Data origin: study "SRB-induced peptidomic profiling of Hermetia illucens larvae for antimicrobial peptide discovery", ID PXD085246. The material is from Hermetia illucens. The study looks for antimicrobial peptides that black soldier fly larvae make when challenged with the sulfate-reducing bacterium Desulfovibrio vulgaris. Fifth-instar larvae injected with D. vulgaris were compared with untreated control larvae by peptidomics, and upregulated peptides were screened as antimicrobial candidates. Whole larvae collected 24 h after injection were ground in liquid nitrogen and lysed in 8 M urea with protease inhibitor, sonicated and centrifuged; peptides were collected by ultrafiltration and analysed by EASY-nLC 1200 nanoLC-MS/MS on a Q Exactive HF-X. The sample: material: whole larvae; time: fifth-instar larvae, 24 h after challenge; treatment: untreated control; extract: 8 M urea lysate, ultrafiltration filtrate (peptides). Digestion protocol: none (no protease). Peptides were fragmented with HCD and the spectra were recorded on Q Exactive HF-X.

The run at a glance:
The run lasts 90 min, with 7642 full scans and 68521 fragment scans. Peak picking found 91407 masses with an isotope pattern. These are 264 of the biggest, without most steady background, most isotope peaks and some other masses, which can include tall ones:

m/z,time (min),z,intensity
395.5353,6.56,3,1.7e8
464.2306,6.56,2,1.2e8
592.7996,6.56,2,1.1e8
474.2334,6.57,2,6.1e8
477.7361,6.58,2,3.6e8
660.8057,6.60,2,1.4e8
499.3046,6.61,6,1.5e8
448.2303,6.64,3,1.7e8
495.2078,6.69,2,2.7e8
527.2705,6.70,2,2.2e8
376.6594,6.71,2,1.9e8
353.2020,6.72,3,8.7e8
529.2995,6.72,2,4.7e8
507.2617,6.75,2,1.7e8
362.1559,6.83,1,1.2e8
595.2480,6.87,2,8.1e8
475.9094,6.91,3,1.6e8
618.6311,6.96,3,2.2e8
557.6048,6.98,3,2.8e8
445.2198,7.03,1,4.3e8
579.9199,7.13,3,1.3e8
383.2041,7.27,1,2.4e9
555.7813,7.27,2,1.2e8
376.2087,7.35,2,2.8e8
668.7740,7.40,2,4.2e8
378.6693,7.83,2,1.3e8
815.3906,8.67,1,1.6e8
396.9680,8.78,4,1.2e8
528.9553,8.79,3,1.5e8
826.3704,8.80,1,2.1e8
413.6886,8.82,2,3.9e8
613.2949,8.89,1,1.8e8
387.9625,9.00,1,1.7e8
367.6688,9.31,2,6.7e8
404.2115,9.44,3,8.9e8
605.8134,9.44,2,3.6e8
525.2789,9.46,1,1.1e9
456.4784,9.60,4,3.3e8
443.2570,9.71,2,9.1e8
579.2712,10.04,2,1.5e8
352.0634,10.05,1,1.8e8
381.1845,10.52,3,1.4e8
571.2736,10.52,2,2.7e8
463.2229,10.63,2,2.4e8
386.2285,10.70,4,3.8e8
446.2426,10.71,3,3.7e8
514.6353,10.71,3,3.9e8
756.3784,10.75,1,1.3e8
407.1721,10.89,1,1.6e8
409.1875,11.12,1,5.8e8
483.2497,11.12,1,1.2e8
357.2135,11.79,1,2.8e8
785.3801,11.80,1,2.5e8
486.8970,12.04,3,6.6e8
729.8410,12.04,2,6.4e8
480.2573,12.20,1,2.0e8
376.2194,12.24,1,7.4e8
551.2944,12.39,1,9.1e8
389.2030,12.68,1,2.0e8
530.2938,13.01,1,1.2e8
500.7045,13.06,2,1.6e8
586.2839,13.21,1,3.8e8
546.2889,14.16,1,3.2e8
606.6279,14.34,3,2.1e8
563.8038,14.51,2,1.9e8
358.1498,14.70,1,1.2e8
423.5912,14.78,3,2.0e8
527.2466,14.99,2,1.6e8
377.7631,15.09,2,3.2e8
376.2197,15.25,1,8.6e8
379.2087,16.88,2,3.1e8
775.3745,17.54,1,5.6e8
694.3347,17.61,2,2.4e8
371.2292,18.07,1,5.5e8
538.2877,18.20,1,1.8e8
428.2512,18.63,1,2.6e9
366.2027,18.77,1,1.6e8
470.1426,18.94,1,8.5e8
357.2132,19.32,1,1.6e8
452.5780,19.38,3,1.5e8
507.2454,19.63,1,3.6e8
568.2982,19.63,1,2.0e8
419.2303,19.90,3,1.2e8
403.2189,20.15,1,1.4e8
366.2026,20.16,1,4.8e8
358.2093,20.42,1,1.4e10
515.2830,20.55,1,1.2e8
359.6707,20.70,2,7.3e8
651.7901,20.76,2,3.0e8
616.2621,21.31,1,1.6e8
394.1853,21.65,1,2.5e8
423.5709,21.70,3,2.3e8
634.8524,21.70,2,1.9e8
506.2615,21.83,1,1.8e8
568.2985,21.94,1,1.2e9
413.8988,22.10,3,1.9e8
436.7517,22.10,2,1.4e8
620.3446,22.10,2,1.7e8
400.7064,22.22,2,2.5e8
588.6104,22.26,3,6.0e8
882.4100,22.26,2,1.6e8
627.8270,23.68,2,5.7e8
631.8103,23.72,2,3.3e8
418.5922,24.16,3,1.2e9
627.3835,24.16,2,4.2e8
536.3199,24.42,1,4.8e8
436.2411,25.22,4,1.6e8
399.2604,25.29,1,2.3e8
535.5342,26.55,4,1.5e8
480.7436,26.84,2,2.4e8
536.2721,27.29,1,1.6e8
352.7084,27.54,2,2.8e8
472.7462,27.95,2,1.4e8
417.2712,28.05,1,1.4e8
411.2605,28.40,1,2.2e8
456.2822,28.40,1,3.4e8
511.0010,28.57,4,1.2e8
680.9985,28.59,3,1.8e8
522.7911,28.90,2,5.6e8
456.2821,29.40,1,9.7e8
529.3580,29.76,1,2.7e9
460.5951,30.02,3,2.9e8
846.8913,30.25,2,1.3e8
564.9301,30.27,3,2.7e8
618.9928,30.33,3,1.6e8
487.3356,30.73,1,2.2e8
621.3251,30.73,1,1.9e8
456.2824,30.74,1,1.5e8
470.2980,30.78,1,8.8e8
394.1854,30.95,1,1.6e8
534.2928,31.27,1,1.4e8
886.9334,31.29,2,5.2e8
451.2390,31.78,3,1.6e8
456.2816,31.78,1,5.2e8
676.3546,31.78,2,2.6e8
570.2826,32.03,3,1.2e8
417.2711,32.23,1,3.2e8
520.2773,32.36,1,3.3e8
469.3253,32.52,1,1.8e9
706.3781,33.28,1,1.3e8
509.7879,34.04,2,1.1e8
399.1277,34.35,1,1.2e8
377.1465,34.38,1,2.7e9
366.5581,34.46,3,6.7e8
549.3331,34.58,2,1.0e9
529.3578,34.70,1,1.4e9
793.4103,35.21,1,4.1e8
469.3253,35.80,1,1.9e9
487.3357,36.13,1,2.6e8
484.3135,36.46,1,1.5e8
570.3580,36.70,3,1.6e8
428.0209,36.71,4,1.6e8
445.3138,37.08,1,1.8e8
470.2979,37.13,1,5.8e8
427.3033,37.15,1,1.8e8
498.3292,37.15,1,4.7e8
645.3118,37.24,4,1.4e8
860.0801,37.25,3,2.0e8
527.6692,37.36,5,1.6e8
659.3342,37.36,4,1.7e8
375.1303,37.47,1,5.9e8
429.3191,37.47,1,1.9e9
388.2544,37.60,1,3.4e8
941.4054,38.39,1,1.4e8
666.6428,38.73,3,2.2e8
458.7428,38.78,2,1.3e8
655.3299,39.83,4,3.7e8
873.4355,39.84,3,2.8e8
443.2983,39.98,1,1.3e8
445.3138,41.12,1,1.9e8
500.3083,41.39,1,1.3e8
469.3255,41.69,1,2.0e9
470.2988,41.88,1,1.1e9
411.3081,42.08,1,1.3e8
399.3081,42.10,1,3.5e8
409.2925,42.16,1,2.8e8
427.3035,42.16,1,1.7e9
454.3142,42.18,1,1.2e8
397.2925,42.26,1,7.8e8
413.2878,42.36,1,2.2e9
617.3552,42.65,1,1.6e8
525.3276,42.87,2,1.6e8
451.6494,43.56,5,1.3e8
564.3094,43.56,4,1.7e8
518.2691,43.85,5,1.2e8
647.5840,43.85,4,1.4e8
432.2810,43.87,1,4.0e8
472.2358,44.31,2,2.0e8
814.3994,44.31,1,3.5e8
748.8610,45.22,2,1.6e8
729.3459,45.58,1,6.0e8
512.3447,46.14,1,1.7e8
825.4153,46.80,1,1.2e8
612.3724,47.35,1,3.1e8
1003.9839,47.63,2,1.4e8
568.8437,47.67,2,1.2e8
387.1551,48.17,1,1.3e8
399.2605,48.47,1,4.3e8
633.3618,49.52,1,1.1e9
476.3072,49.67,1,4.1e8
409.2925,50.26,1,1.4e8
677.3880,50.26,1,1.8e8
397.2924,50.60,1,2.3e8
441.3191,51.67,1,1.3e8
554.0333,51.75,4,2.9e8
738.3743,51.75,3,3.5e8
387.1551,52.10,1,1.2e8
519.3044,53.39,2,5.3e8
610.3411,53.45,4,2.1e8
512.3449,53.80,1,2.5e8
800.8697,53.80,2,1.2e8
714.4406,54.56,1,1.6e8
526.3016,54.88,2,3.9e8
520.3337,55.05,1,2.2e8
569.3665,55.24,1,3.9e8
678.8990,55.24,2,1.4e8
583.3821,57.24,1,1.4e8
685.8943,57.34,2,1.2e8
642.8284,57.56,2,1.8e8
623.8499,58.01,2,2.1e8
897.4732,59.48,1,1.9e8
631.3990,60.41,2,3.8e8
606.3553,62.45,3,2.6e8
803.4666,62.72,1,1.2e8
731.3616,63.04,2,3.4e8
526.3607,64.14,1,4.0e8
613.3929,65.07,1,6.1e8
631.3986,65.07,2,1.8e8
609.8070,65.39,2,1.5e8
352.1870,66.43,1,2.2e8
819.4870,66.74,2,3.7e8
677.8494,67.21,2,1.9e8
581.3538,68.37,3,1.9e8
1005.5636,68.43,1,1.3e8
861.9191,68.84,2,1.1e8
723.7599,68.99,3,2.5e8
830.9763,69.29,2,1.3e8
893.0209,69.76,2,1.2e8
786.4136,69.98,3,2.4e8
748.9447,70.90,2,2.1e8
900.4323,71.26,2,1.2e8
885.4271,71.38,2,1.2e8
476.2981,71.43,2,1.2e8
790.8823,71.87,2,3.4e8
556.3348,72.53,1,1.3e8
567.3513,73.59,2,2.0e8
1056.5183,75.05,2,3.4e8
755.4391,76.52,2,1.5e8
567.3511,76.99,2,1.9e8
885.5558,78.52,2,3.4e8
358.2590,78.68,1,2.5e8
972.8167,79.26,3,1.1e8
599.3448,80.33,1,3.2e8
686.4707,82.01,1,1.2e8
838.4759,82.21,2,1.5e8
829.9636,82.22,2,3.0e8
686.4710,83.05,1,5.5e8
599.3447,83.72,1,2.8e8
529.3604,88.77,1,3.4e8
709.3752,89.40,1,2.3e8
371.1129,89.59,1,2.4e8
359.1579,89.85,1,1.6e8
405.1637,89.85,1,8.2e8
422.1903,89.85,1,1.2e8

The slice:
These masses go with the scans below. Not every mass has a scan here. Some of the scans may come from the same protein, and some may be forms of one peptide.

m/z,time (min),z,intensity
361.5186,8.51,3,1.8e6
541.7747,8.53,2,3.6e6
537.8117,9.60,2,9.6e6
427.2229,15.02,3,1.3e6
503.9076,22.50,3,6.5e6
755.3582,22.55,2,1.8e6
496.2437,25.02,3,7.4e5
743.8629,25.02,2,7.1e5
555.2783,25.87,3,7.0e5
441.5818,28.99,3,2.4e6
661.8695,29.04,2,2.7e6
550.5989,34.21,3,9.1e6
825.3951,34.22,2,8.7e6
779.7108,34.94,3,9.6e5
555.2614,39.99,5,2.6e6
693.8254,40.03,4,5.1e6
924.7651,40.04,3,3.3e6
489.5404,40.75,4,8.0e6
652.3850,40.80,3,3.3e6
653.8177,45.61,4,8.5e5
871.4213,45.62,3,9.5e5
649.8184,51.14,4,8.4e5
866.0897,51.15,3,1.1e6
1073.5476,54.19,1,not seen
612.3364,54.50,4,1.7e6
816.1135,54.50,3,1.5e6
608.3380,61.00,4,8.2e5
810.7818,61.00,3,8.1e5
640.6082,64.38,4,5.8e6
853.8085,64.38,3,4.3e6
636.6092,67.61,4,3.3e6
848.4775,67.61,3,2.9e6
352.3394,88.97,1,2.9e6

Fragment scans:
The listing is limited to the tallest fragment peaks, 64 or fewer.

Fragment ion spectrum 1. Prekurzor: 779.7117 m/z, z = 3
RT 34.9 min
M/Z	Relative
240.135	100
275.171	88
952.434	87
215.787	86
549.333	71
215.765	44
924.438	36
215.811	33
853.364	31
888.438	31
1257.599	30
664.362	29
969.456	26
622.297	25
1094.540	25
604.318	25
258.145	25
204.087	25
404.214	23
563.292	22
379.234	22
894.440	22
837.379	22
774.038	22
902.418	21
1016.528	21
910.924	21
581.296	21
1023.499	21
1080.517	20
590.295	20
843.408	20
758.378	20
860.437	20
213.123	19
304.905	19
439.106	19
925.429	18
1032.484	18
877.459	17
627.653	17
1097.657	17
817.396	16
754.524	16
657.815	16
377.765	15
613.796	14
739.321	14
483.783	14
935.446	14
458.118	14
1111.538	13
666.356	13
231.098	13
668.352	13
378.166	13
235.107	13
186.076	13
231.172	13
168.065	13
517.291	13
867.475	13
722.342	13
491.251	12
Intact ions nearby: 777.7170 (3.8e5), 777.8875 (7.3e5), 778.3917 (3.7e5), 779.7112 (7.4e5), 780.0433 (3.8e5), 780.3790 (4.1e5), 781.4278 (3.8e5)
Fragment ions: 258.145 -> y2-NH3, 275.171 -> y2, 378.166 -> internal TEF, 404.214 -> y3, 491.251 -> internal TEFL, 517.291 -> y4, 613.796 -> b10-NH3^2+, 622.297 -> b10^2+, 657.815 -> b11^2+, 664.362 -> y5, 722.342 -> b12^2+, 739.321 -> b6, 758.378 -> parent-CH4SO^3+, 774.038 -> parent-NH3^3+, 837.379 -> b14^2+, 853.364 -> b7, 888.438 -> b8-CH4SO, 894.440 -> y7, 902.418 -> b15-NH3^2+, 910.924 -> b15^2+, 924.438 -> a8, 952.434 -> b8, 1016.528 -> b9-CH4SO, 1023.499 -> y8, 1080.517 -> b9, 1094.540 -> y9, 1257.599 -> y10
Proposed sequence: ASYM(ox)NRNVKYAETEFLEKQ (high, 99%)
Source protein: Uncharacterized protein (HERILL_LOCUS7954, A0A7R8UR38)

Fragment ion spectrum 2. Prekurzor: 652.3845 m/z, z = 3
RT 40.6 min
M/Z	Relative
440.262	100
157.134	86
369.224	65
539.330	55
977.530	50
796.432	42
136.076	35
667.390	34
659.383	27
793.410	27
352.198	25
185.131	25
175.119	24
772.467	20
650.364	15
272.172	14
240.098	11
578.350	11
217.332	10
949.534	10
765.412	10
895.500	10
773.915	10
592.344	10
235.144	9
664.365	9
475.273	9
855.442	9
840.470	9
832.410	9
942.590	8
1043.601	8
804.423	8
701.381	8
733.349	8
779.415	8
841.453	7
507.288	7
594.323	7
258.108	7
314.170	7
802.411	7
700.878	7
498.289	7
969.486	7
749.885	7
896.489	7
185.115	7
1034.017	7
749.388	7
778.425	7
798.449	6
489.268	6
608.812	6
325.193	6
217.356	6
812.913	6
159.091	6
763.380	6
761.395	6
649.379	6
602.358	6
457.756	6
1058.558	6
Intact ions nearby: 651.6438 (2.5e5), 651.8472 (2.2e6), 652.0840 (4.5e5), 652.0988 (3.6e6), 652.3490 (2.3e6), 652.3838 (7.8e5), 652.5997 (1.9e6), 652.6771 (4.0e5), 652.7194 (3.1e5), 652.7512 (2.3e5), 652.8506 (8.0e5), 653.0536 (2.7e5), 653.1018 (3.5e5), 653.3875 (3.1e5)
Fragment ions: 175.119 -> y1, 457.756 -> b8^2+, 498.289 -> b9-H2O^2+, 507.288 -> b9^2+, 592.344 -> b11^2+, 602.358 -> y6, 659.383 -> y7, 772.467 -> y8, 896.489 -> b8-H2O
Proposed sequence: (ac)-ASKARTEKVGIIGSGLIGR (fairly high, 90%)
Source protein: Lambda-crystallin (HERILL_LOCUS1102, A0A7R8YPV7)
Looks chimeric with: AIEWIRAHPSKEQYVEQVAPPR, 4+, precursor 651.85. Ions: 272.172 -> y2, 314.170 -> b3, 369.224 -> y3, 440.262 -> y4, 539.330 -> y5, 667.390 -> y6, 796.432 -> y7, 840.470 -> b7, 895.500 -> y8, 977.530 -> b8, 1058.558 -> y9

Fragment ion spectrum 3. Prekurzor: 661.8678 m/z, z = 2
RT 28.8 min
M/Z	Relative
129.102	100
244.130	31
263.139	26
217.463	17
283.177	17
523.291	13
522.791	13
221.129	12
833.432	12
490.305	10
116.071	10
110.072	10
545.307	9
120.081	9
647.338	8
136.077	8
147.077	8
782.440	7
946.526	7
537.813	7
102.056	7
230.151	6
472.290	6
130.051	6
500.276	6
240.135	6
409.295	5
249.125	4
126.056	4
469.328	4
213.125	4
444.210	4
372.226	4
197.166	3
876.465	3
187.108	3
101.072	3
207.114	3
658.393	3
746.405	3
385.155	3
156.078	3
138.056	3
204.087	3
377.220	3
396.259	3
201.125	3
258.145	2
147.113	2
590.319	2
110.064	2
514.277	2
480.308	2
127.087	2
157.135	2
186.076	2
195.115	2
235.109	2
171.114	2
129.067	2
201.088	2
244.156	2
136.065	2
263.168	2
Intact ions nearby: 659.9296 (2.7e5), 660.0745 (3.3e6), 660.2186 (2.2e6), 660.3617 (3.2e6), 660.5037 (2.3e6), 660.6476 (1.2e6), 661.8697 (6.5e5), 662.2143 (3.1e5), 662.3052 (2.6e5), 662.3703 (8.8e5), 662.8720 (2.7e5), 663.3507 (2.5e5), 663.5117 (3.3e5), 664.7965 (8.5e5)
Fragment ions: 101.072 -> imm. Q, 120.081 -> imm. F, 129.067 -> y1-H2O, 130.051 -> y1-NH3, 147.077 -> y1, 221.129 -> a2, 244.130 -> y2, 249.125 -> b2, 372.226 -> y3, 377.220 -> b3, 472.290 -> b4-H2O, 490.305 -> b4, 537.813 -> y10^2+, 647.338 -> y6, 658.393 -> b6-H2O, 746.405 -> y7, 833.432 -> y8, 946.526 -> y9
Proposed sequence: TFKLSVSSTKPQ (high, 99%)
Source protein: Uncharacterized protein (HERILL_LOCUS7954, A0A7R8UR38)

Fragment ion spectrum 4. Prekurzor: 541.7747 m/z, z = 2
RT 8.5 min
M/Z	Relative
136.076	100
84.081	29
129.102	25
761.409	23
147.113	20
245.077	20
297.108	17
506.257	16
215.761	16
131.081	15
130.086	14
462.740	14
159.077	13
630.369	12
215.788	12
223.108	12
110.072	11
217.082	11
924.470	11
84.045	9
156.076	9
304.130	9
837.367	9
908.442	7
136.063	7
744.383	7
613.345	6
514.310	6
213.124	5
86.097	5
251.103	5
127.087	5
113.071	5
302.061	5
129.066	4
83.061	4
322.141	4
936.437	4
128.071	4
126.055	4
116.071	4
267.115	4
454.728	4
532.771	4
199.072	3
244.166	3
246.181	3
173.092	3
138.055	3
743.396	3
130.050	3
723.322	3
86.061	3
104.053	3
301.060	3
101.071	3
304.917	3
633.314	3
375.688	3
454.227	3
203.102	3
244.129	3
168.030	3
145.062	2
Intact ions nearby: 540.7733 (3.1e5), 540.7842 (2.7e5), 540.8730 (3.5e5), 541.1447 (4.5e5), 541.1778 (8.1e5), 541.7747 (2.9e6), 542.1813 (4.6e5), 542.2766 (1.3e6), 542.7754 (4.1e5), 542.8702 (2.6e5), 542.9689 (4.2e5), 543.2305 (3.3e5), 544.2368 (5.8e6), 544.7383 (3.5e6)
Fragment ions: 84.081 -> imm. K-NH3, 104.053 -> imm. M, 129.102 -> y1-H2O, 130.086 -> y1-NH3, 131.081 -> a2, 136.076 -> imm. Y, 147.113 -> y1, 159.077 -> b2, 223.108 -> internal SY-CO, 246.181 -> y2, 251.103 -> internal SY, 304.130 -> b3-H2O, 322.141 -> b3, 454.227 -> y7-NH3^2+, 462.740 -> y7^2+, 506.257 -> y8^2+, 532.771 -> parent-H2O^2+, 613.345 -> y5-NH3, 630.369 -> y5, 723.322 -> b6, 744.383 -> y6-NH3, 761.409 -> y6, 837.367 -> b7, 908.442 -> a8, 924.470 -> y7, 936.437 -> b8
Proposed sequence: ASYMNRNVK (high, 99%)
Source protein: Uncharacterized protein (HERILL_LOCUS7954, A0A7R8UR38)

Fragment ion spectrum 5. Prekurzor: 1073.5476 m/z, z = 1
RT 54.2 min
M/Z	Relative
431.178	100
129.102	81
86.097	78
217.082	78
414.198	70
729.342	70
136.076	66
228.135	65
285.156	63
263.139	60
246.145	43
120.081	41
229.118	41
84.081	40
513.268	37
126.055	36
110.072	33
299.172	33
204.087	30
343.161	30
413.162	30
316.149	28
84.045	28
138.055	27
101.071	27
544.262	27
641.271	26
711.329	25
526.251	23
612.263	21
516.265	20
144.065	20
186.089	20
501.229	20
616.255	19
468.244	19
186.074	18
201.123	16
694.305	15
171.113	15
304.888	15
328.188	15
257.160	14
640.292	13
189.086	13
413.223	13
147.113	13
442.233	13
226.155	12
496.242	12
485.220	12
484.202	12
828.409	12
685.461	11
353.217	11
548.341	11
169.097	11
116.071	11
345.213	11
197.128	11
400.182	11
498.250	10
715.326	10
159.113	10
Fragment ions: 84.045 -> imm. E-H2O, 86.097 -> imm. L/I, 101.071 -> imm. Q, 189.086 -> a2, 217.082 -> b2, 228.135 -> y2-H2O, 246.145 -> y2, 285.156 -> internal NAV, 299.172 -> internal INA, 316.149 -> b3, 328.188 -> internal VDI, 343.161 -> internal DIN, 345.213 -> y3, 414.198 -> internal DINA, 431.178 -> b4, 513.268 -> y5-NH3, 516.265 -> a5, 526.251 -> b5-H2O, 544.262 -> b5, 640.292 -> b6-H2O, 641.271 -> b6-NH3, 711.329 -> b7-H2O, 729.342 -> b7, 828.409 -> b8
Proposed sequence: SEVDINAVQV (fairly high, 95%)
Source protein: Uncharacterized protein (HERILL_LOCUS7954, A0A7R8UR38)

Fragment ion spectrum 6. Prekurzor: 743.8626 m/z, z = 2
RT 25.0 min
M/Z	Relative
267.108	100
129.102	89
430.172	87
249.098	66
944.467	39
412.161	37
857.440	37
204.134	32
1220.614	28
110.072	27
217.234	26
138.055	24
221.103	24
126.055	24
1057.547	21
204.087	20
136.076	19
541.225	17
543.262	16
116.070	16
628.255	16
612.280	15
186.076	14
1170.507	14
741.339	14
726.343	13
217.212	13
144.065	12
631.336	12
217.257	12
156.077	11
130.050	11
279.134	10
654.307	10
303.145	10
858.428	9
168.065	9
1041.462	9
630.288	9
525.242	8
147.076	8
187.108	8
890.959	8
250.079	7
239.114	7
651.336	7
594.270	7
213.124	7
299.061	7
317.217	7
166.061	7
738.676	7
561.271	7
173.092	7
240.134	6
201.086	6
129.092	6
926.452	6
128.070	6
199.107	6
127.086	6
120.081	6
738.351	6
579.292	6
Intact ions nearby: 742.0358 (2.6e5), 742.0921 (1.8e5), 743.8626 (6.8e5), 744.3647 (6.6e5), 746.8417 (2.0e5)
Fragment ions: 110.072 -> imm. H, 136.076 -> imm. Y, 173.092 -> internal AE-CO, 187.108 -> y2-NH3, 201.086 -> internal AE, 204.134 -> y2, 239.114 -> a2, 249.098 -> b2-H2O, 267.108 -> b2, 317.217 -> y3, 412.161 -> b3-H2O, 430.172 -> b3, 525.242 -> b4-H2O, 541.225 -> internal PEGGAE, 543.262 -> b4, 612.280 -> b5-H2O, 630.288 -> b5, 631.336 -> y7, 857.440 -> y9, 926.452 -> y10-H2O, 944.467 -> y10, 1041.462 -> b10, 1057.547 -> y11, 1170.507 -> b11, 1220.614 -> y12
Proposed sequence: EHYISPEGGAEIKG (high, 99%)
Source protein: Pupal cuticle protein Edg-78E (HERILL_LOCUS13167, A0A7R8V2Y6)

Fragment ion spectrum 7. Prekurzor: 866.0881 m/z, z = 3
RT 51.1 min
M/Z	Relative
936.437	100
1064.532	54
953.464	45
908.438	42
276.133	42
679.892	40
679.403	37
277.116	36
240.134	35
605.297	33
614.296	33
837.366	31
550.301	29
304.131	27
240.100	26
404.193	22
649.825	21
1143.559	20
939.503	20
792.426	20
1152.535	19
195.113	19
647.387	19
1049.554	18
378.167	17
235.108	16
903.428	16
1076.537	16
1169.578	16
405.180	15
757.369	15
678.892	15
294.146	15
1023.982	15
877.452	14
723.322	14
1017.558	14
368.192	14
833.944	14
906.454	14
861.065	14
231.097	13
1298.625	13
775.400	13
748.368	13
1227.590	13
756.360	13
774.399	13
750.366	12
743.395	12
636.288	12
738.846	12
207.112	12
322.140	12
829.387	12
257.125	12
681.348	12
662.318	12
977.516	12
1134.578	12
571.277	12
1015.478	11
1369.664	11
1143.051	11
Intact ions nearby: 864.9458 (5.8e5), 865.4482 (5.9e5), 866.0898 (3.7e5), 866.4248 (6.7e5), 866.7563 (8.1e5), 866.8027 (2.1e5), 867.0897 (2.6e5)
Relative to scan 4, the neutral mass is about 1513.71 Da heavier. Recurring here: scan 4's b3, b6, b7 and b8.
Fragment ions: 207.112 -> internal YA-CO, 231.097 -> internal ET, 235.108 -> internal YA, 257.125 -> internal QQ, 276.133 -> y2-H2O, 277.116 -> y2-NH3, 294.146 -> y2, 304.131 -> b3-H2O, 322.140 -> b3, 378.167 -> internal TEF, 404.193 -> y3-H2O, 405.180 -> y3-NH3, 550.301 -> y4, 605.297 -> b10-H2O^2+, 614.296 -> b10^2+, 649.825 -> b11^2+, 662.318 -> y5-NH3, 723.322 -> b6, 756.360 -> b13-NH3^2+, 775.400 -> y6-NH3, 792.426 -> y6, 829.387 -> b14^2+, 837.366 -> b7, 908.438 -> a8, 936.437 -> b8, 939.503 -> y7, 1015.478 -> b17-NH3^2+, 1023.982 -> b17^2+, 1064.532 -> b9, 1143.051 -> b19-H2O^2+, 1143.559 -> b19-NH3^2+, 1169.578 -> y9, 1227.590 -> b10, 1298.625 -> b11, 1369.664 -> y11
Proposed sequence: ASYMNRNVKYAETEFLEKQQF (high, 99%)
Source protein: Uncharacterized protein (HERILL_LOCUS7954, A0A7R8UR38)

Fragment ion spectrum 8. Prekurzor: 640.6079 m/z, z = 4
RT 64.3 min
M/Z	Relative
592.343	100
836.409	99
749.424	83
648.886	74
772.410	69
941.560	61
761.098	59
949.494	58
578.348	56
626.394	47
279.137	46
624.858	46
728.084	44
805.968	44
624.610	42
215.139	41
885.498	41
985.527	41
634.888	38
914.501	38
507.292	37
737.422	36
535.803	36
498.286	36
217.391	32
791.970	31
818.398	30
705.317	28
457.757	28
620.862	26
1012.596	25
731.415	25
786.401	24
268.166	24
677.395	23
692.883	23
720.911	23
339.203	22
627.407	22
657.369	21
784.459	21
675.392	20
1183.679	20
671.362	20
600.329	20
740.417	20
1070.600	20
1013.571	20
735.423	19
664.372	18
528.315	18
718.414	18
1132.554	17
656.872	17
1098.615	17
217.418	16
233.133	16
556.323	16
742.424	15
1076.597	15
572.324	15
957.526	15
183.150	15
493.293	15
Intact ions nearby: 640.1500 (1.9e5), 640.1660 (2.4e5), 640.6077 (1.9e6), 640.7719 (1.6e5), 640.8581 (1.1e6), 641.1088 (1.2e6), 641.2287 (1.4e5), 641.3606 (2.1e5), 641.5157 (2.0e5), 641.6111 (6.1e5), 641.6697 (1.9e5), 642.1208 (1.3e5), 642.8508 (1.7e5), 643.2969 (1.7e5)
Compared with scan 2, the neutral mass is about 604.27 Da heavier. Recurring here: scan 2's b8^2+, b9^2+ and b11^2+.
Fragment ions: 215.139 -> y2-CH4SO, 279.137 -> y2, 457.757 -> b8^2+, 498.286 -> b9-H2O^2+, 507.292 -> b9^2+, 535.803 -> b10^2+, 556.323 -> b5, 592.343 -> b11^2+, 624.610 -> parent-CH4SO^4+, 624.858 -> parent-CH4SO^4+ isotope, 648.886 -> b12^2+, 657.369 -> b6, 675.392 -> b20^3+, 677.395 -> b13^2+, 720.911 -> b14^2+, 737.422 -> b21^3+, 740.417 -> b15-H2O^2+, 749.424 -> b15^2+, 761.098 -> b22^3+, 772.410 -> y7-CH4SO, 805.968 -> b16^2+, 818.398 -> y7-H2O, 836.409 -> y7, 885.498 -> y8-CH4SO, 914.501 -> b8, 949.494 -> y8, 1012.596 -> b20^2+, 1013.571 -> b9, 1070.600 -> b10, 1183.679 -> b11
Proposed sequence: (ac)-ASKARTEKVGIIGSGLIGRSWAM(ox)L (fairly high, 95%)
Source protein: Lambda-crystallin (HERILL_LOCUS1102, A0A7R8YPV7)

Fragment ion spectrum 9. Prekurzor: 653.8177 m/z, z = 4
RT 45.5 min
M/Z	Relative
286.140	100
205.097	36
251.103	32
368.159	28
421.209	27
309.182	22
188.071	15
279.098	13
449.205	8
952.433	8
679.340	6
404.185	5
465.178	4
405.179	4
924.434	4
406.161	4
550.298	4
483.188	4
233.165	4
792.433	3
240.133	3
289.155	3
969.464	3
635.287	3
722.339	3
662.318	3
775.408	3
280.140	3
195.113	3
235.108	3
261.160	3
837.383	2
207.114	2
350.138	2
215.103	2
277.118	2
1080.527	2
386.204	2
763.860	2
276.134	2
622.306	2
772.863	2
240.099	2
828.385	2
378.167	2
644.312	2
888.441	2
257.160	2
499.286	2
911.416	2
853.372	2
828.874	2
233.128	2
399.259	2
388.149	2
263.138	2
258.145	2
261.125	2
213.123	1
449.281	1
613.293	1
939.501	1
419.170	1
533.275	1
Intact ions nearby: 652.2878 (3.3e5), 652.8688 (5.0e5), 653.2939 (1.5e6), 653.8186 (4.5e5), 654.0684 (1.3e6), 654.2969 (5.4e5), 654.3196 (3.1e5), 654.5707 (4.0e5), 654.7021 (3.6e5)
Compared with scan 7, the neutral mass is about 16.00 Da heavier. Recurring here: scan 7's y4, y6 and y7. Shifted by that mass, divided by the ion's charge: that scan's b7 to 853.372, b8 to 952.433, b9 to 1080.527, b10^2+ to 622.306, b14^2+ to 837.383.
Fragment ions: 276.134 -> y2-H2O, 277.118 -> y2-NH3, 405.179 -> y3-NH3, 533.275 -> y4-NH3, 550.298 -> y4, 613.293 -> b10-H2O^2+, 622.306 -> b10^2+, 662.318 -> y5-NH3, 679.340 -> y5, 722.339 -> b12^2+, 763.860 -> b13-H2O^2+, 772.863 -> b13^2+, 775.408 -> y6-NH3, 792.433 -> y6, 828.385 -> b14-H2O^2+, 828.874 -> b14-NH3^2+, 837.383 -> b14^2+, 853.372 -> b7, 924.434 -> a8, 939.501 -> y7, 952.433 -> b8, 1080.527 -> b9
Proposed sequence: ASYM(ox)NRNVKYAETEFLEKQQF (fairly high, 90%)
Source protein: Uncharacterized protein (HERILL_LOCUS7954, A0A7R8UR38)

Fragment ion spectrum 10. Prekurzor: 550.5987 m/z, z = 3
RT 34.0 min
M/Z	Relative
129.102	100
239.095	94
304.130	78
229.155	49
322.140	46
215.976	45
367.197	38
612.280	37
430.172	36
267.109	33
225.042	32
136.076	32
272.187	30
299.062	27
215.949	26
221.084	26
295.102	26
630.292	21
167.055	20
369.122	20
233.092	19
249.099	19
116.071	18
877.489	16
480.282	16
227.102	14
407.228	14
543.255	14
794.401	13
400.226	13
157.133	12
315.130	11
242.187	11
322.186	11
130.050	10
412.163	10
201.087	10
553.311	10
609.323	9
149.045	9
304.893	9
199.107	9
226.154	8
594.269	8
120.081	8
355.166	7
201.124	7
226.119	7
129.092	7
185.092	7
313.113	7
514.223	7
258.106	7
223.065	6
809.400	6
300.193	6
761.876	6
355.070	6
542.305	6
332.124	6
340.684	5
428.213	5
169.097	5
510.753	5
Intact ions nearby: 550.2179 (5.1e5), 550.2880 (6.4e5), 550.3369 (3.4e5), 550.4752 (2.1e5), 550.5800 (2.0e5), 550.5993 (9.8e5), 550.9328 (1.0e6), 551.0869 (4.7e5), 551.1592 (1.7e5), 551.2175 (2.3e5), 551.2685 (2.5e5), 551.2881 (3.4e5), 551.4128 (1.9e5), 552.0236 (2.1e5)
Relative to scan 6, this peptide measures about 163.06 Da heavier. The peaks in common include scan 6's b2, b3, b4 and b5. Shifted by that mass: that scan's y2 to 367.197 (y3 here), y3 to 480.282 (y4 here), y7 to 794.401 (y8 here).
Fragment ions: 136.076 -> imm. Y, 249.099 -> b2-H2O, 258.106 -> internal GAE, 267.109 -> b2, 315.130 -> internal EGGA, 340.684 -> y6^2+, 355.166 -> b6-H2O^2+, 367.197 -> y3, 412.163 -> b3-H2O, 430.172 -> b3, 480.282 -> y4, 510.753 -> y10^2+, 543.255 -> b4, 609.323 -> y5, 612.280 -> b5-H2O, 630.292 -> b5, 794.401 -> y8
Proposed sequence: EHYISPEGGAEIKGY (high, 99%)
Source protein: Pupal cuticle protein Edg-78E (HERILL_LOCUS13167, A0A7R8V2Y6)

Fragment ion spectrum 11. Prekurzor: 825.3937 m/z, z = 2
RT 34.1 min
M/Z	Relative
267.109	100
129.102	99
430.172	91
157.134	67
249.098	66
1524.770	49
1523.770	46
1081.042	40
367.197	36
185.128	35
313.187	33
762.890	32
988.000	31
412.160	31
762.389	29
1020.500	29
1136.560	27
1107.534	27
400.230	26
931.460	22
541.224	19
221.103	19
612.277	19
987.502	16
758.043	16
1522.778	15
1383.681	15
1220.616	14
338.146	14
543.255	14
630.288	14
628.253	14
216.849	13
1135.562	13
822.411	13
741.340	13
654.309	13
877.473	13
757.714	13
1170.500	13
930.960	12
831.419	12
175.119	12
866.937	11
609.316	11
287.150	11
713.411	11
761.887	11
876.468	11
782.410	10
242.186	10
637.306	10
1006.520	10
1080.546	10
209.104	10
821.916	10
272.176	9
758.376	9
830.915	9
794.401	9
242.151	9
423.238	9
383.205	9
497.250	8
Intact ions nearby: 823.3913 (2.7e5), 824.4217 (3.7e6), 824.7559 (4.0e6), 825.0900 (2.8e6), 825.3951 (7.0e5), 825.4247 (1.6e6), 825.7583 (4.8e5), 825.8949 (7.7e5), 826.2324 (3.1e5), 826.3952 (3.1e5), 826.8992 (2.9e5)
The same neutral mass as scan 10, at another charge and at about the same time. Shared peaks include that scan's b2, b3, b4, b5, y3 and y8.
Fragment ions: 249.098 -> b2-H2O, 267.109 -> b2, 367.197 -> y3, 412.160 -> b3-H2O, 430.172 -> b3, 541.224 -> internal PEGGAE, 543.255 -> b4, 612.277 -> b5-H2O, 630.288 -> b5, 794.401 -> y8, 1020.500 -> y10, 1107.534 -> y11, 1170.500 -> b11, 1220.616 -> y12, 1383.681 -> y13
Proposed sequence: EHYISPEGGAEIKGY (high, 99%)
Source protein: Pupal cuticle protein Edg-78E (HERILL_LOCUS13167, A0A7R8V2Y6)

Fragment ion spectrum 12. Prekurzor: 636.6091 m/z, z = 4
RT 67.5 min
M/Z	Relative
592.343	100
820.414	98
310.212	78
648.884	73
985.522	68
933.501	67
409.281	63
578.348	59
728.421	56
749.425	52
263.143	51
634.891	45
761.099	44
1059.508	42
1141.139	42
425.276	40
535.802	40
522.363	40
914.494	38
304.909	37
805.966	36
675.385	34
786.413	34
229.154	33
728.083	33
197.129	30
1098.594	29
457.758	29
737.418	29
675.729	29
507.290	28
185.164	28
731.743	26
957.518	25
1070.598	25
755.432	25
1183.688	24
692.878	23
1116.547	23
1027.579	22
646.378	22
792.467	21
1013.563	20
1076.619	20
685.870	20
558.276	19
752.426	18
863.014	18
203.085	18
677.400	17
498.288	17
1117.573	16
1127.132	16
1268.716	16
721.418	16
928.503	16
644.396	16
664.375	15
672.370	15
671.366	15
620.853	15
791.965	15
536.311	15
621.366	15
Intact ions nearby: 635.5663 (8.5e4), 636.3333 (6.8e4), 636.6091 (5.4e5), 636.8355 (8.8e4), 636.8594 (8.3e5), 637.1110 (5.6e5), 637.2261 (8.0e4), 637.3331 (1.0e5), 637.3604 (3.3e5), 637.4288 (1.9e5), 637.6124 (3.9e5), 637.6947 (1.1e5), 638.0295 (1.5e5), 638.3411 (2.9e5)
Compared with scan 8, this peptide measures about 16.00 Da lighter. The peaks in common include that scan's b11, b11^2+, b12^2+, b13^2+, b15^2+, b16^2+, b20^3+ and b22^3+. Moved by the same mass: that scan's y2 to 263.143, y7 to 820.414, y8 to 933.501.
Fragment ions: 203.085 -> internal AM, 263.143 -> y2, 457.758 -> b8^2+, 498.288 -> b9-H2O^2+, 507.290 -> b9^2+, 535.802 -> b10^2+, 592.343 -> b11^2+, 646.378 -> b19^3+, 648.884 -> b12^2+, 672.370 -> y13-NH3^2+, 675.385 -> b20^3+, 677.400 -> b13^2+, 728.421 -> y14-H2O^2+, 737.418 -> y14^2+, 749.425 -> b15^2+, 761.099 -> b22^3+, 786.413 -> b7, 805.966 -> b16^2+, 820.414 -> y7, 914.494 -> b8, 933.501 -> y8, 1013.563 -> b9, 1070.598 -> b10, 1141.139 -> b22^2+, 1183.688 -> b11
Proposed sequence: (ac)-ASKARTEKVGIIGSGLIGRSWAML (fairly high, 95%)
Source protein: Lambda-crystallin (HERILL_LOCUS1102, A0A7R8YPV7)

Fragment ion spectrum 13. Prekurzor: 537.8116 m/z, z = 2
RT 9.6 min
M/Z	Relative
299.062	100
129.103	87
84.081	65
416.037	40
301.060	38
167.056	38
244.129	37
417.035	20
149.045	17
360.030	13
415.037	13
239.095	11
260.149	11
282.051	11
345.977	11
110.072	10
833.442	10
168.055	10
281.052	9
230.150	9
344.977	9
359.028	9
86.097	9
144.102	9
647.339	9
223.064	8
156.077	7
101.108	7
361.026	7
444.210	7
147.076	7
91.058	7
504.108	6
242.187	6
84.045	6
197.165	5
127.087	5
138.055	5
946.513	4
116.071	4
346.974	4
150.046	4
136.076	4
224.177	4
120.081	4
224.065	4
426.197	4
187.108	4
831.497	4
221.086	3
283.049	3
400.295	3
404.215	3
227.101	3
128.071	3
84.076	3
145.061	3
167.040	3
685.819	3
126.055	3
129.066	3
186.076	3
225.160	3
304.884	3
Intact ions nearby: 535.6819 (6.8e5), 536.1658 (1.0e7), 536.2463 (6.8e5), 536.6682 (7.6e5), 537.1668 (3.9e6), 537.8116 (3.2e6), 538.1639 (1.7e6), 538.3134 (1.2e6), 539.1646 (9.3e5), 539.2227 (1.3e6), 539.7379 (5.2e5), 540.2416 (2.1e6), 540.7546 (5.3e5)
Relative to scan 3, this peptide measures about 248.11 Da lighter. The peaks in common include that scan's y1, y2, y6, y8 and y9. Shifted by that mass: scan 3's b4 to 242.187 (b2 here).
Fragment ions: 84.045 -> imm. Q-NH3, 84.081 -> imm. K-NH3, 86.097 -> imm. L/I, 101.108 -> a1, 129.066 -> y1-H2O, 147.076 -> y1, 224.177 -> b2-H2O, 225.160 -> b2-NH3, 227.101 -> y2-NH3, 242.187 -> b2, 244.129 -> y2, 647.339 -> y6, 831.497 -> b8, 833.442 -> y8, 946.513 -> y9
Proposed sequence: KLSVSSTKPQ (fairly high, 90%)
Source protein: Uncharacterized protein (HERILL_LOCUS7954, A0A7R8UR38)

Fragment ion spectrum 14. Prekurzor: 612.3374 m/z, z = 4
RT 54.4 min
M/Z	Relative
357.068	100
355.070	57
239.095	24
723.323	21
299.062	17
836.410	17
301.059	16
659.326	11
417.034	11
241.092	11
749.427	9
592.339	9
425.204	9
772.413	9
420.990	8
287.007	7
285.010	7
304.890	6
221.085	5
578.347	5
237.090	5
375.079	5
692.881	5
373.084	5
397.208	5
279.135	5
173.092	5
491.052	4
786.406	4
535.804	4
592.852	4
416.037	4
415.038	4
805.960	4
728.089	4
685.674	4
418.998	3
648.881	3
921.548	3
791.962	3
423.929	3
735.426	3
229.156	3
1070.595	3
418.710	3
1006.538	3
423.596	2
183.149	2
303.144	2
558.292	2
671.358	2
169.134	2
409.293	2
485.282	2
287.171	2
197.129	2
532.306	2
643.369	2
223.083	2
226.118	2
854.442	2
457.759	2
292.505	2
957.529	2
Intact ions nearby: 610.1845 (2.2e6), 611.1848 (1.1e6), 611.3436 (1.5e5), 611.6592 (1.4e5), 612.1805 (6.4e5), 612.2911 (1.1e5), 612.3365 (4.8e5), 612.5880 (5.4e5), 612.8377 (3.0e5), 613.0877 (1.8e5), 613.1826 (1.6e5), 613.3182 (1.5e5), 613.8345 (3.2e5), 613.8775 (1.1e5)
Relative to scan 8, the neutral mass is about 113.08 Da lighter. The peaks in common include that scan's b8^2+, b10, b10^2+, b11^2+, b12^2+, b15^2+ and b16^2+. Moved by the same mass: that scan's y7 to 723.323 (y6 here), y8 to 836.410 (y7 here).
Fragment ions: 173.092 -> a2, 237.090 -> y2, 418.710 -> y7^2+, 457.759 -> b8^2+, 535.804 -> b10^2+, 592.339 -> b11^2+, 648.881 -> b12^2+, 659.326 -> y6-CH4SO, 723.323 -> y6, 749.427 -> b15^2+, 772.413 -> y7-CH4SO, 786.406 -> b7, 805.960 -> b16^2+, 836.410 -> y7, 1070.595 -> b10
Proposed sequence: (ac)-ASKARTEKVGIIGSGLIGRSWAM(ox) (fairly high, 90%)
Source protein: Lambda-crystallin (HERILL_LOCUS1102, A0A7R8YPV7)

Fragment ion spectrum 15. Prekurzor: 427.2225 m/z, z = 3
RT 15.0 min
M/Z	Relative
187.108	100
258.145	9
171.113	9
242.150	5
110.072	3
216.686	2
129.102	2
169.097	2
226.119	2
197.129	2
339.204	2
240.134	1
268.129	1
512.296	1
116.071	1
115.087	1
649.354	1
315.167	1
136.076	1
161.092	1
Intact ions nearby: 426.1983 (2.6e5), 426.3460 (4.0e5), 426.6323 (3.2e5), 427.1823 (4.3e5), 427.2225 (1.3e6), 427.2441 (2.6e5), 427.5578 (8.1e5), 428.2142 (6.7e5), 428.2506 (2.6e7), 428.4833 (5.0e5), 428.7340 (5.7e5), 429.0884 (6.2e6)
Fragment ions: 110.072 -> imm. H, 136.076 -> imm. Y, 226.119 -> b2, 512.296 -> y4, 649.354 -> y5
Proposed sequence: PQYEIHSRHL (fairly high, 90%)
Source protein: Pupal cuticle protein Edg-78E (HERILL_LOCUS13167, A0A7R8V2Y6)

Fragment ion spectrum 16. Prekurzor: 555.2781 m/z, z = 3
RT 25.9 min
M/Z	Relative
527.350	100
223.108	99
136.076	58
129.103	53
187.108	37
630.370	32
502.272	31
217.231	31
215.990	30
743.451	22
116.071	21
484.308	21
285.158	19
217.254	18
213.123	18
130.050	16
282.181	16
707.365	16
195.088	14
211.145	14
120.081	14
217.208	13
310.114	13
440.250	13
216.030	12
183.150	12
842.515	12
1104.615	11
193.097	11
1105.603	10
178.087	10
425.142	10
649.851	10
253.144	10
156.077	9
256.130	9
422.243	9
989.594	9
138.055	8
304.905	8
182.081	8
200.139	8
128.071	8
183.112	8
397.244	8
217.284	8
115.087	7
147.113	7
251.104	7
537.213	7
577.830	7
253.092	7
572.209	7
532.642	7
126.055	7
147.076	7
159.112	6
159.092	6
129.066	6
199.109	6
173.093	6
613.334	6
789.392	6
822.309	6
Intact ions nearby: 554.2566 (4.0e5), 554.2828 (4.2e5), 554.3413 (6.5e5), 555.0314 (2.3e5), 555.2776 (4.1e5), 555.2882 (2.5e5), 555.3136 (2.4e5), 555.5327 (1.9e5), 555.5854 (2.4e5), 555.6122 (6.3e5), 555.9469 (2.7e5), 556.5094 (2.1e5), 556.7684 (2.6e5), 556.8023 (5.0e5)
Fragment ions: 120.081 -> imm. F, 129.066 -> y1-H2O, 130.050 -> y1-NH3, 136.076 -> imm. Y, 147.076 -> y1, 223.108 -> a2, 251.104 -> b2, 310.114 -> internal DGH, 425.142 -> internal DGHD, 502.272 -> y4, 613.334 -> y5-NH3, 630.370 -> y5, 649.851 -> y11^2+, 707.365 -> y12^2+, 743.451 -> y6, 822.309 -> b7, 842.515 -> y7, 989.594 -> y8, 1104.615 -> y9
Proposed sequence: SYDGHDFVIKARQQ (high, 99%)
Source protein: Uncharacterized protein (HERILL_LOCUS7954, A0A7R8UR38)

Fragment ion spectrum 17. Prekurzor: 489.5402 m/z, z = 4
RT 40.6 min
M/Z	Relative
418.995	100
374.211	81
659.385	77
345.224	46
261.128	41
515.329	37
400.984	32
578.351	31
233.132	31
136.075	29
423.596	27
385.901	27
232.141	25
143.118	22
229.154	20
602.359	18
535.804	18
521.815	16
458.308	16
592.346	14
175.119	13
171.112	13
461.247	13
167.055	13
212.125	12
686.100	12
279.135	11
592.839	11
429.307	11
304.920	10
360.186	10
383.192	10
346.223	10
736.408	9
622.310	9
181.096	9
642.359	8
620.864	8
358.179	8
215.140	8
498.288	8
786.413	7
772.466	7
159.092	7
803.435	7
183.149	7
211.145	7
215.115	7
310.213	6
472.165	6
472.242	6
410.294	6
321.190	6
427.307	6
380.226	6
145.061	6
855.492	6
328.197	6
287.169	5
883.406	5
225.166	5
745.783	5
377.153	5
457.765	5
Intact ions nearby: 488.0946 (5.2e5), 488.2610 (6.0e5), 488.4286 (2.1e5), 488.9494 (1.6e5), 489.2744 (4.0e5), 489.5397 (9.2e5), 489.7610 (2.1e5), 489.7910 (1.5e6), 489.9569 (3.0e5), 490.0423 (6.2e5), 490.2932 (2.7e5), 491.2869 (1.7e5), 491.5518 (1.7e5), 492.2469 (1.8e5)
Same neutral mass as scan 2, in a different charge state and at about the same time. Recurring here: that scan's b8^2+, b11^2+, y1, y6, y7 and y8.
Fragment ions: 175.119 -> y1, 215.115 -> y2-NH3, 232.141 -> y2, 287.169 -> internal SKA, 321.190 -> y7-H2O^2+, 328.197 -> y3-NH3, 345.224 -> y3, 383.192 -> b4-NH3, 457.765 -> b8^2+, 458.308 -> y4, 498.288 -> b9-H2O^2+, 515.329 -> y5, 535.804 -> b10^2+, 592.346 -> b11^2+, 602.359 -> y6, 642.359 -> y7-NH3, 659.385 -> y7, 772.466 -> y8, 786.413 -> b7
Proposed sequence: (ac)-ASKARTEKVGIIGSGLIGR (high, 99%)
Source protein: Lambda-crystallin (HERILL_LOCUS1102, A0A7R8YPV7)

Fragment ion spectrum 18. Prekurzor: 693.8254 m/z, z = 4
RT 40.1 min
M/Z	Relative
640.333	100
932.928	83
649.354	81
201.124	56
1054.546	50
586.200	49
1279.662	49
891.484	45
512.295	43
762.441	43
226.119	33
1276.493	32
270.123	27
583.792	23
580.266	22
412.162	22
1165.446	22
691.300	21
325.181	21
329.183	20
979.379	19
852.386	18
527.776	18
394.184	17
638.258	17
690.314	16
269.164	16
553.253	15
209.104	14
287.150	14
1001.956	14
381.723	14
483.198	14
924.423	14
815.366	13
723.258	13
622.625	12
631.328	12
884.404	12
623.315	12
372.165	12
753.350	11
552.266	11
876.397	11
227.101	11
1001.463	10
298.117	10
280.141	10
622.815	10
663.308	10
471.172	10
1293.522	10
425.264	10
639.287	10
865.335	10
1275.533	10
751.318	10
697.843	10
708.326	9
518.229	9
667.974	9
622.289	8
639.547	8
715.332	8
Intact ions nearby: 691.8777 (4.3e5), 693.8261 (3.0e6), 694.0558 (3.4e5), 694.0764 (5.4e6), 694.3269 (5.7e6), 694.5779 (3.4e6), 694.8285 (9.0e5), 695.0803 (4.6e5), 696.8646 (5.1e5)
Fragment ions: 201.124 -> b2, 209.104 -> internal AH, 226.119 -> internal PQ, 227.101 -> internal PE, 269.164 -> y2, 280.141 -> internal AAH, 325.181 -> y5^2+, 329.183 -> b3, 372.165 -> internal WNA, 381.723 -> y6^2+, 394.184 -> internal NAAH, 425.264 -> y3, 471.172 -> internal PEED, 512.295 -> y4, 518.229 -> internal PQYE, 527.776 -> y8^2+, 586.200 -> internal PEEDD, 622.289 -> y15^3+, 622.625 -> y15^3+ isotope, 631.328 -> y10-H2O^2+, 640.333 -> y10^2+, 649.354 -> y5, 667.974 -> y16^3+, 697.843 -> y11^2+, 715.332 -> y18^3+, 753.350 -> y19^3+, 762.441 -> y6, 815.366 -> y20^3+, 884.404 -> y14^2+, 891.484 -> y7, 924.423 -> y15-NH3^2+, 932.928 -> y15^2+, 1001.463 -> y16^2+, 1001.956 -> y16^2+ isotope, 1054.546 -> y8, 1279.662 -> y10
Proposed sequence: SLQWNAAHPEEDDPQYEIHSRHL (high, 99%)
Source protein: Pupal cuticle protein Edg-78E (HERILL_LOCUS13167, A0A7R8V2Y6)

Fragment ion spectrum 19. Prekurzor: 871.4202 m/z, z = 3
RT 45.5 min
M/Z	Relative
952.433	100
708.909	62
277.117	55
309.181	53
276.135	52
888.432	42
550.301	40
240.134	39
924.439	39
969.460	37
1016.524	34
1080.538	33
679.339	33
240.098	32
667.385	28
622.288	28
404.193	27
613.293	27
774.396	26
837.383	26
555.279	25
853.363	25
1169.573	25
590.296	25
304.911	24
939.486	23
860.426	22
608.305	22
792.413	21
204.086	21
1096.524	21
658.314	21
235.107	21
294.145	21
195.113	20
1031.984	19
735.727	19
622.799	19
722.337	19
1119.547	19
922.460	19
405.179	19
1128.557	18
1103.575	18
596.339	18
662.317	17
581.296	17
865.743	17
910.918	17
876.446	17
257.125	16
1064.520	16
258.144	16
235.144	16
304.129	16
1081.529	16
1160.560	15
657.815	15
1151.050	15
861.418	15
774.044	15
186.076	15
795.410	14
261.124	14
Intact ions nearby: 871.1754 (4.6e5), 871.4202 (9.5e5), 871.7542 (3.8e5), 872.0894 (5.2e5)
Same neutral mass as scan 9, in a different charge state and at about the same time. The peaks in common include that scan's b7, b8, b9, b12^2+, b14^2+, y4, y5 and y7.
Fragment ions: 276.135 -> y2-H2O, 277.117 -> y2-NH3, 294.145 -> y2, 304.129 -> b3-H2O, 404.193 -> y3-H2O, 405.179 -> y3-NH3, 550.301 -> y4, 613.293 -> b10-H2O^2+, 622.288 -> b10^2+, 657.815 -> b11^2+, 658.314 -> b11^2+ isotope, 662.317 -> y5-NH3, 679.339 -> y5, 722.337 -> b12^2+, 792.413 -> y6, 837.383 -> b14^2+, 853.363 -> b7, 865.743 -> parent-NH3^3+, 888.432 -> b8-CH4SO, 910.918 -> b15^2+, 922.460 -> y7-NH3, 924.439 -> a8, 939.486 -> y7, 952.433 -> b8, 1016.524 -> b9-CH4SO, 1031.984 -> b17^2+, 1080.538 -> b9, 1151.050 -> b19-H2O^2+, 1169.573 -> y9
Proposed sequence: ASYM(ox)NRNVKYAETEFLEKQQF (high, 99%)
Source protein: Uncharacterized protein (HERILL_LOCUS7954, A0A7R8UR38)

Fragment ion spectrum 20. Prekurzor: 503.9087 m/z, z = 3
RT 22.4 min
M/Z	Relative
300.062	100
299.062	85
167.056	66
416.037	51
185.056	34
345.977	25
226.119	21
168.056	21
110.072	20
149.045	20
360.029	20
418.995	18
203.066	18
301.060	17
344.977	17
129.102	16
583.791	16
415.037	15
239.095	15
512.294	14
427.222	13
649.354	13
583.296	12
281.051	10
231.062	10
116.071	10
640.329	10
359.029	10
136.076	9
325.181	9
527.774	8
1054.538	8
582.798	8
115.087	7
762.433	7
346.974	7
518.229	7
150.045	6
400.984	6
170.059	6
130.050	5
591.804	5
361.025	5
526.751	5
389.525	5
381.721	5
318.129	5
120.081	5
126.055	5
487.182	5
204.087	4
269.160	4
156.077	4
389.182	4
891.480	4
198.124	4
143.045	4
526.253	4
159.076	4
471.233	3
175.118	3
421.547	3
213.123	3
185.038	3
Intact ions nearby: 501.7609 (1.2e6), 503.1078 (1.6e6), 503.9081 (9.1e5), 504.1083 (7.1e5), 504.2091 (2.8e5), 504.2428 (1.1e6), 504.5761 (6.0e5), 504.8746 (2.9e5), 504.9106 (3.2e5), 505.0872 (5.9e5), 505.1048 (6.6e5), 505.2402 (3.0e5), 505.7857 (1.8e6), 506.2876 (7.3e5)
Compared with scan 18, the neutral mass is about 1262.57 Da lighter. Shared peaks include that scan's y5, y5^2+, y6, y6^2+, y7, y8, y8^2+ and y10^2+.
Fragment ions: 110.072 -> imm. H, 136.076 -> imm. Y, 203.066 -> a2, 231.062 -> b2, 269.160 -> y2, 325.181 -> y5^2+, 381.721 -> y6^2+, 427.222 -> y10^3+, 512.294 -> y4, 527.774 -> y8^2+, 582.798 -> y9-H2O^2+, 583.296 -> y9-NH3^2+, 591.804 -> y9^2+, 640.329 -> y10^2+, 649.354 -> y5, 762.433 -> y6, 891.480 -> y7, 1054.538 -> y8
Proposed sequence: DDPQYEIHSRHL (high, 99%)
Source protein: Pupal cuticle protein Edg-78E (HERILL_LOCUS13167, A0A7R8V2Y6)

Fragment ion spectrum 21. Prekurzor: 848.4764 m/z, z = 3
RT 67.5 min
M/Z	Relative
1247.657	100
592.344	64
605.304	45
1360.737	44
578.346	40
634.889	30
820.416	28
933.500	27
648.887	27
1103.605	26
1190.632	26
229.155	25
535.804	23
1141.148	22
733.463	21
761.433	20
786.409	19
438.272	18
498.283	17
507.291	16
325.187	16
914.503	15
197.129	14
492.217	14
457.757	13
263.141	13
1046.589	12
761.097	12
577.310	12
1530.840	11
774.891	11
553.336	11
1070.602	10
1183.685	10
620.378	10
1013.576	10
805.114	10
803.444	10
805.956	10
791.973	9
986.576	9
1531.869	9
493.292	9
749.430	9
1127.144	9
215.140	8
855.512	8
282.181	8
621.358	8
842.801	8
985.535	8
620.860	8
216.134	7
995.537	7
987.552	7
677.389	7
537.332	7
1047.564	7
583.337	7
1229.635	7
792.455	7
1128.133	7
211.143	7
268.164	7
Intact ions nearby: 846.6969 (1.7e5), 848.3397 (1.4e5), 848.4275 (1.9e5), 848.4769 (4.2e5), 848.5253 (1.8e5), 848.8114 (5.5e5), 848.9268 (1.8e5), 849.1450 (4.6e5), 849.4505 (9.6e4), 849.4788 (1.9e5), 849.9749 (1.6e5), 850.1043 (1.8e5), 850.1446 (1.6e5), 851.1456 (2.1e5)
The same neutral mass as scan 12, at another charge and at about the same time. The peaks in common include scan 12's b12^2+, b13^2+, b15^2+, b16^2+, b22^2+, y2, y7 and y8.
Fragment ions: 216.134 -> internal SK, 263.141 -> y2, 457.757 -> b8^2+, 498.283 -> b9-H2O^2+, 507.291 -> b9^2+, 535.804 -> b10^2+, 583.337 -> b11-H2O^2+, 592.344 -> b11^2+, 648.887 -> b12^2+, 677.389 -> b13^2+, 749.430 -> b15^2+, 786.409 -> b7, 805.956 -> b16^2+, 820.416 -> y7, 842.801 -> parent-NH3^3+, 914.503 -> b8, 933.500 -> y8, 985.535 -> y19-H2O^2+, 1013.576 -> b9, 1046.589 -> y9, 1070.602 -> b10, 1103.605 -> y10, 1141.148 -> b22^2+, 1183.685 -> b11, 1190.632 -> y11, 1229.635 -> y12-H2O, 1247.657 -> y12, 1360.737 -> y13, 1530.840 -> y15
Proposed sequence: (ac)-ASKARTEKVGIIGSGLIGRSWAML (high, 98%)
Source protein: Lambda-crystallin (HERILL_LOCUS1102, A0A7R8YPV7)

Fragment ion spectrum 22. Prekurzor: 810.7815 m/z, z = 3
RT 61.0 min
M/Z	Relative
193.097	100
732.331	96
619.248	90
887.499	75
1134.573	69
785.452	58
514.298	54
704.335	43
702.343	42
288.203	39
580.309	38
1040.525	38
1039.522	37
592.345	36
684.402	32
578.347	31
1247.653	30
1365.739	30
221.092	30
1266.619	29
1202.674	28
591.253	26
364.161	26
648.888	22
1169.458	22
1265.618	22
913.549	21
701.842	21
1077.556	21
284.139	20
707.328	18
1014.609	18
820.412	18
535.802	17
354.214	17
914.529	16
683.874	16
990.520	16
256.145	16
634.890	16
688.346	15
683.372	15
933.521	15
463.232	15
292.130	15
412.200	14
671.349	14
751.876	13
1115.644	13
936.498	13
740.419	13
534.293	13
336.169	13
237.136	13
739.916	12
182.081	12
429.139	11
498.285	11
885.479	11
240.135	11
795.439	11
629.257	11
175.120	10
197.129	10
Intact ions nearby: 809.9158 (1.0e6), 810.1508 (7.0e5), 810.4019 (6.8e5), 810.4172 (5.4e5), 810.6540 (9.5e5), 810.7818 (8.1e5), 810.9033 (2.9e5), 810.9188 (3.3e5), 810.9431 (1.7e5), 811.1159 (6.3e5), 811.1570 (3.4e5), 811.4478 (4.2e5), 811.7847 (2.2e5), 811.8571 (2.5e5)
Compared with scan 14, this peptide measures about 16.00 Da lighter. Shared peaks include scan 14's b10^2+, b11^2+ and b12^2+. Shifted by that mass: scan 14's y2 to 221.092, y6 to 707.328, y7 to 820.412.
Fragment ions: 221.092 -> y2, 498.285 -> b9-H2O^2+, 535.802 -> b10^2+, 592.345 -> b11^2+, 648.888 -> b12^2+, 707.328 -> y6, 740.419 -> b15-H2O^2+, 820.412 -> y7, 887.499 -> y17^2+, 990.520 -> y9, 1077.556 -> y10, 1115.644 -> y21^2+, 1134.573 -> y11, 1247.653 -> y12
Proposed sequence: (ac)-ASKARTEKVGIIGSGLIGRSWAM (fairly high, 90%)
Source protein: Lambda-crystallin (HERILL_LOCUS1102, A0A7R8YPV7)

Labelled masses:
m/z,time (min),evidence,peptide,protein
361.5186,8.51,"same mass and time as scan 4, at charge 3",ASYMNRNVK,Uncharacterized protein (A0A7R8UR38)
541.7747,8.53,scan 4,ASYMNRNVK,Uncharacterized protein (A0A7R8UR38)
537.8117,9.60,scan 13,KLSVSSTKPQ,Uncharacterized protein (A0A7R8UR38)
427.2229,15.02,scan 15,PQYEIHSRHL,Pupal cuticle protein Edg-78E (A0A7R8V2Y6)
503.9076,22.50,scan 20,DDPQYEIHSRHL,Pupal cuticle protein Edg-78E (A0A7R8V2Y6)
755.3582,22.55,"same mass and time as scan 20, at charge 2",DDPQYEIHSRHL,Pupal cuticle protein Edg-78E (A0A7R8V2Y6)
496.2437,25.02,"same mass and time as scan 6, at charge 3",EHYISPEGGAEIKG,Pupal cuticle protein Edg-78E (A0A7R8V2Y6)
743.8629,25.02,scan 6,EHYISPEGGAEIKG,Pupal cuticle protein Edg-78E (A0A7R8V2Y6)
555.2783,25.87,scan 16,SYDGHDFVIKARQQ,Uncharacterized protein (A0A7R8UR38)
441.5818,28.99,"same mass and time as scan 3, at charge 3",TFKLSVSSTKPQ,Uncharacterized protein (A0A7R8UR38)
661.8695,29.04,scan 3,TFKLSVSSTKPQ,Uncharacterized protein (A0A7R8UR38)
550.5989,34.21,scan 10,EHYISPEGGAEIKGY,Pupal cuticle protein Edg-78E (A0A7R8V2Y6)
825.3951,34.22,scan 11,EHYISPEGGAEIKGY,Pupal cuticle protein Edg-78E (A0A7R8V2Y6)
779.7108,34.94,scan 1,ASYM(ox)NRNVKYAETEFLEKQ,Uncharacterized protein (A0A7R8UR38)
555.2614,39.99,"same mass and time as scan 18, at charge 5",SLQWNAAHPEEDDPQYEIHSRHL,Pupal cuticle protein Edg-78E (A0A7R8V2Y6)
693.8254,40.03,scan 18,SLQWNAAHPEEDDPQYEIHSRHL,Pupal cuticle protein Edg-78E (A0A7R8V2Y6)
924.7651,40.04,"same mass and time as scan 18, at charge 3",SLQWNAAHPEEDDPQYEIHSRHL,Pupal cuticle protein Edg-78E (A0A7R8V2Y6)
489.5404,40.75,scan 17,(ac)-ASKARTEKVGIIGSGLIGR,Lambda-crystallin (A0A7R8YPV7)
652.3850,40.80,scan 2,(ac)-ASKARTEKVGIIGSGLIGR,Lambda-crystallin (A0A7R8YPV7)
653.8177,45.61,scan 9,ASYM(ox)NRNVKYAETEFLEKQQF,Uncharacterized protein (A0A7R8UR38)
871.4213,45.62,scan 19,ASYM(ox)NRNVKYAETEFLEKQQF,Uncharacterized protein (A0A7R8UR38)
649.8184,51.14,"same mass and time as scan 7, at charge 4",ASYMNRNVKYAETEFLEKQQF,Uncharacterized protein (A0A7R8UR38)
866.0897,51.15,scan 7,ASYMNRNVKYAETEFLEKQQF,Uncharacterized protein (A0A7R8UR38)
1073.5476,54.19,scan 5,SEVDINAVQV,Uncharacterized protein (A0A7R8UR38)
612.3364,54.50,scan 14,(ac)-ASKARTEKVGIIGSGLIGRSWAM(ox),Lambda-crystallin (A0A7R8YPV7)
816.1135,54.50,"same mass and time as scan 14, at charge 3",(ac)-ASKARTEKVGIIGSGLIGRSWAM(ox),Lambda-crystallin (A0A7R8YPV7)
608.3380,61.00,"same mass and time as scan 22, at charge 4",(ac)-ASKARTEKVGIIGSGLIGRSWAM,Lambda-crystallin (A0A7R8YPV7)
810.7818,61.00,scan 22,(ac)-ASKARTEKVGIIGSGLIGRSWAM,Lambda-crystallin (A0A7R8YPV7)
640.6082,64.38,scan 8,(ac)-ASKARTEKVGIIGSGLIGRSWAM(ox)L,Lambda-crystallin (A0A7R8YPV7)
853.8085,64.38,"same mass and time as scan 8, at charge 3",(ac)-ASKARTEKVGIIGSGLIGRSWAM(ox)L,Lambda-crystallin (A0A7R8YPV7)
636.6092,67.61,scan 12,(ac)-ASKARTEKVGIIGSGLIGRSWAML,Lambda-crystallin (A0A7R8YPV7)
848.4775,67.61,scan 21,(ac)-ASKARTEKVGIIGSGLIGRSWAML,Lambda-crystallin (A0A7R8YPV7)
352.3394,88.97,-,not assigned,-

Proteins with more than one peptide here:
- Scans 1, 3, 4, 5, 7, 9, 13, 16 and 19: 7 peptides of Uncharacterized protein (HERILL_LOCUS7954, A0A7R8UR38). These scans cover residues 19-39, 496-509, 517-528 and 703-712 of its 712 residues.
- Scans 2, 8, 12, 14, 17, 21 and 22: 3 peptides of Lambda-crystallin (HERILL_LOCUS1102, A0A7R8YPV7). These scans cover residues 2-25 of its 320 residues.
- Scans 6, 10, 11, 15, 18 and 20: 5 peptides of Pupal cuticle protein Edg-78E (HERILL_LOCUS13167, A0A7R8V2Y6). These scans cover residues 61-75 and 152-174 of its 174 residues.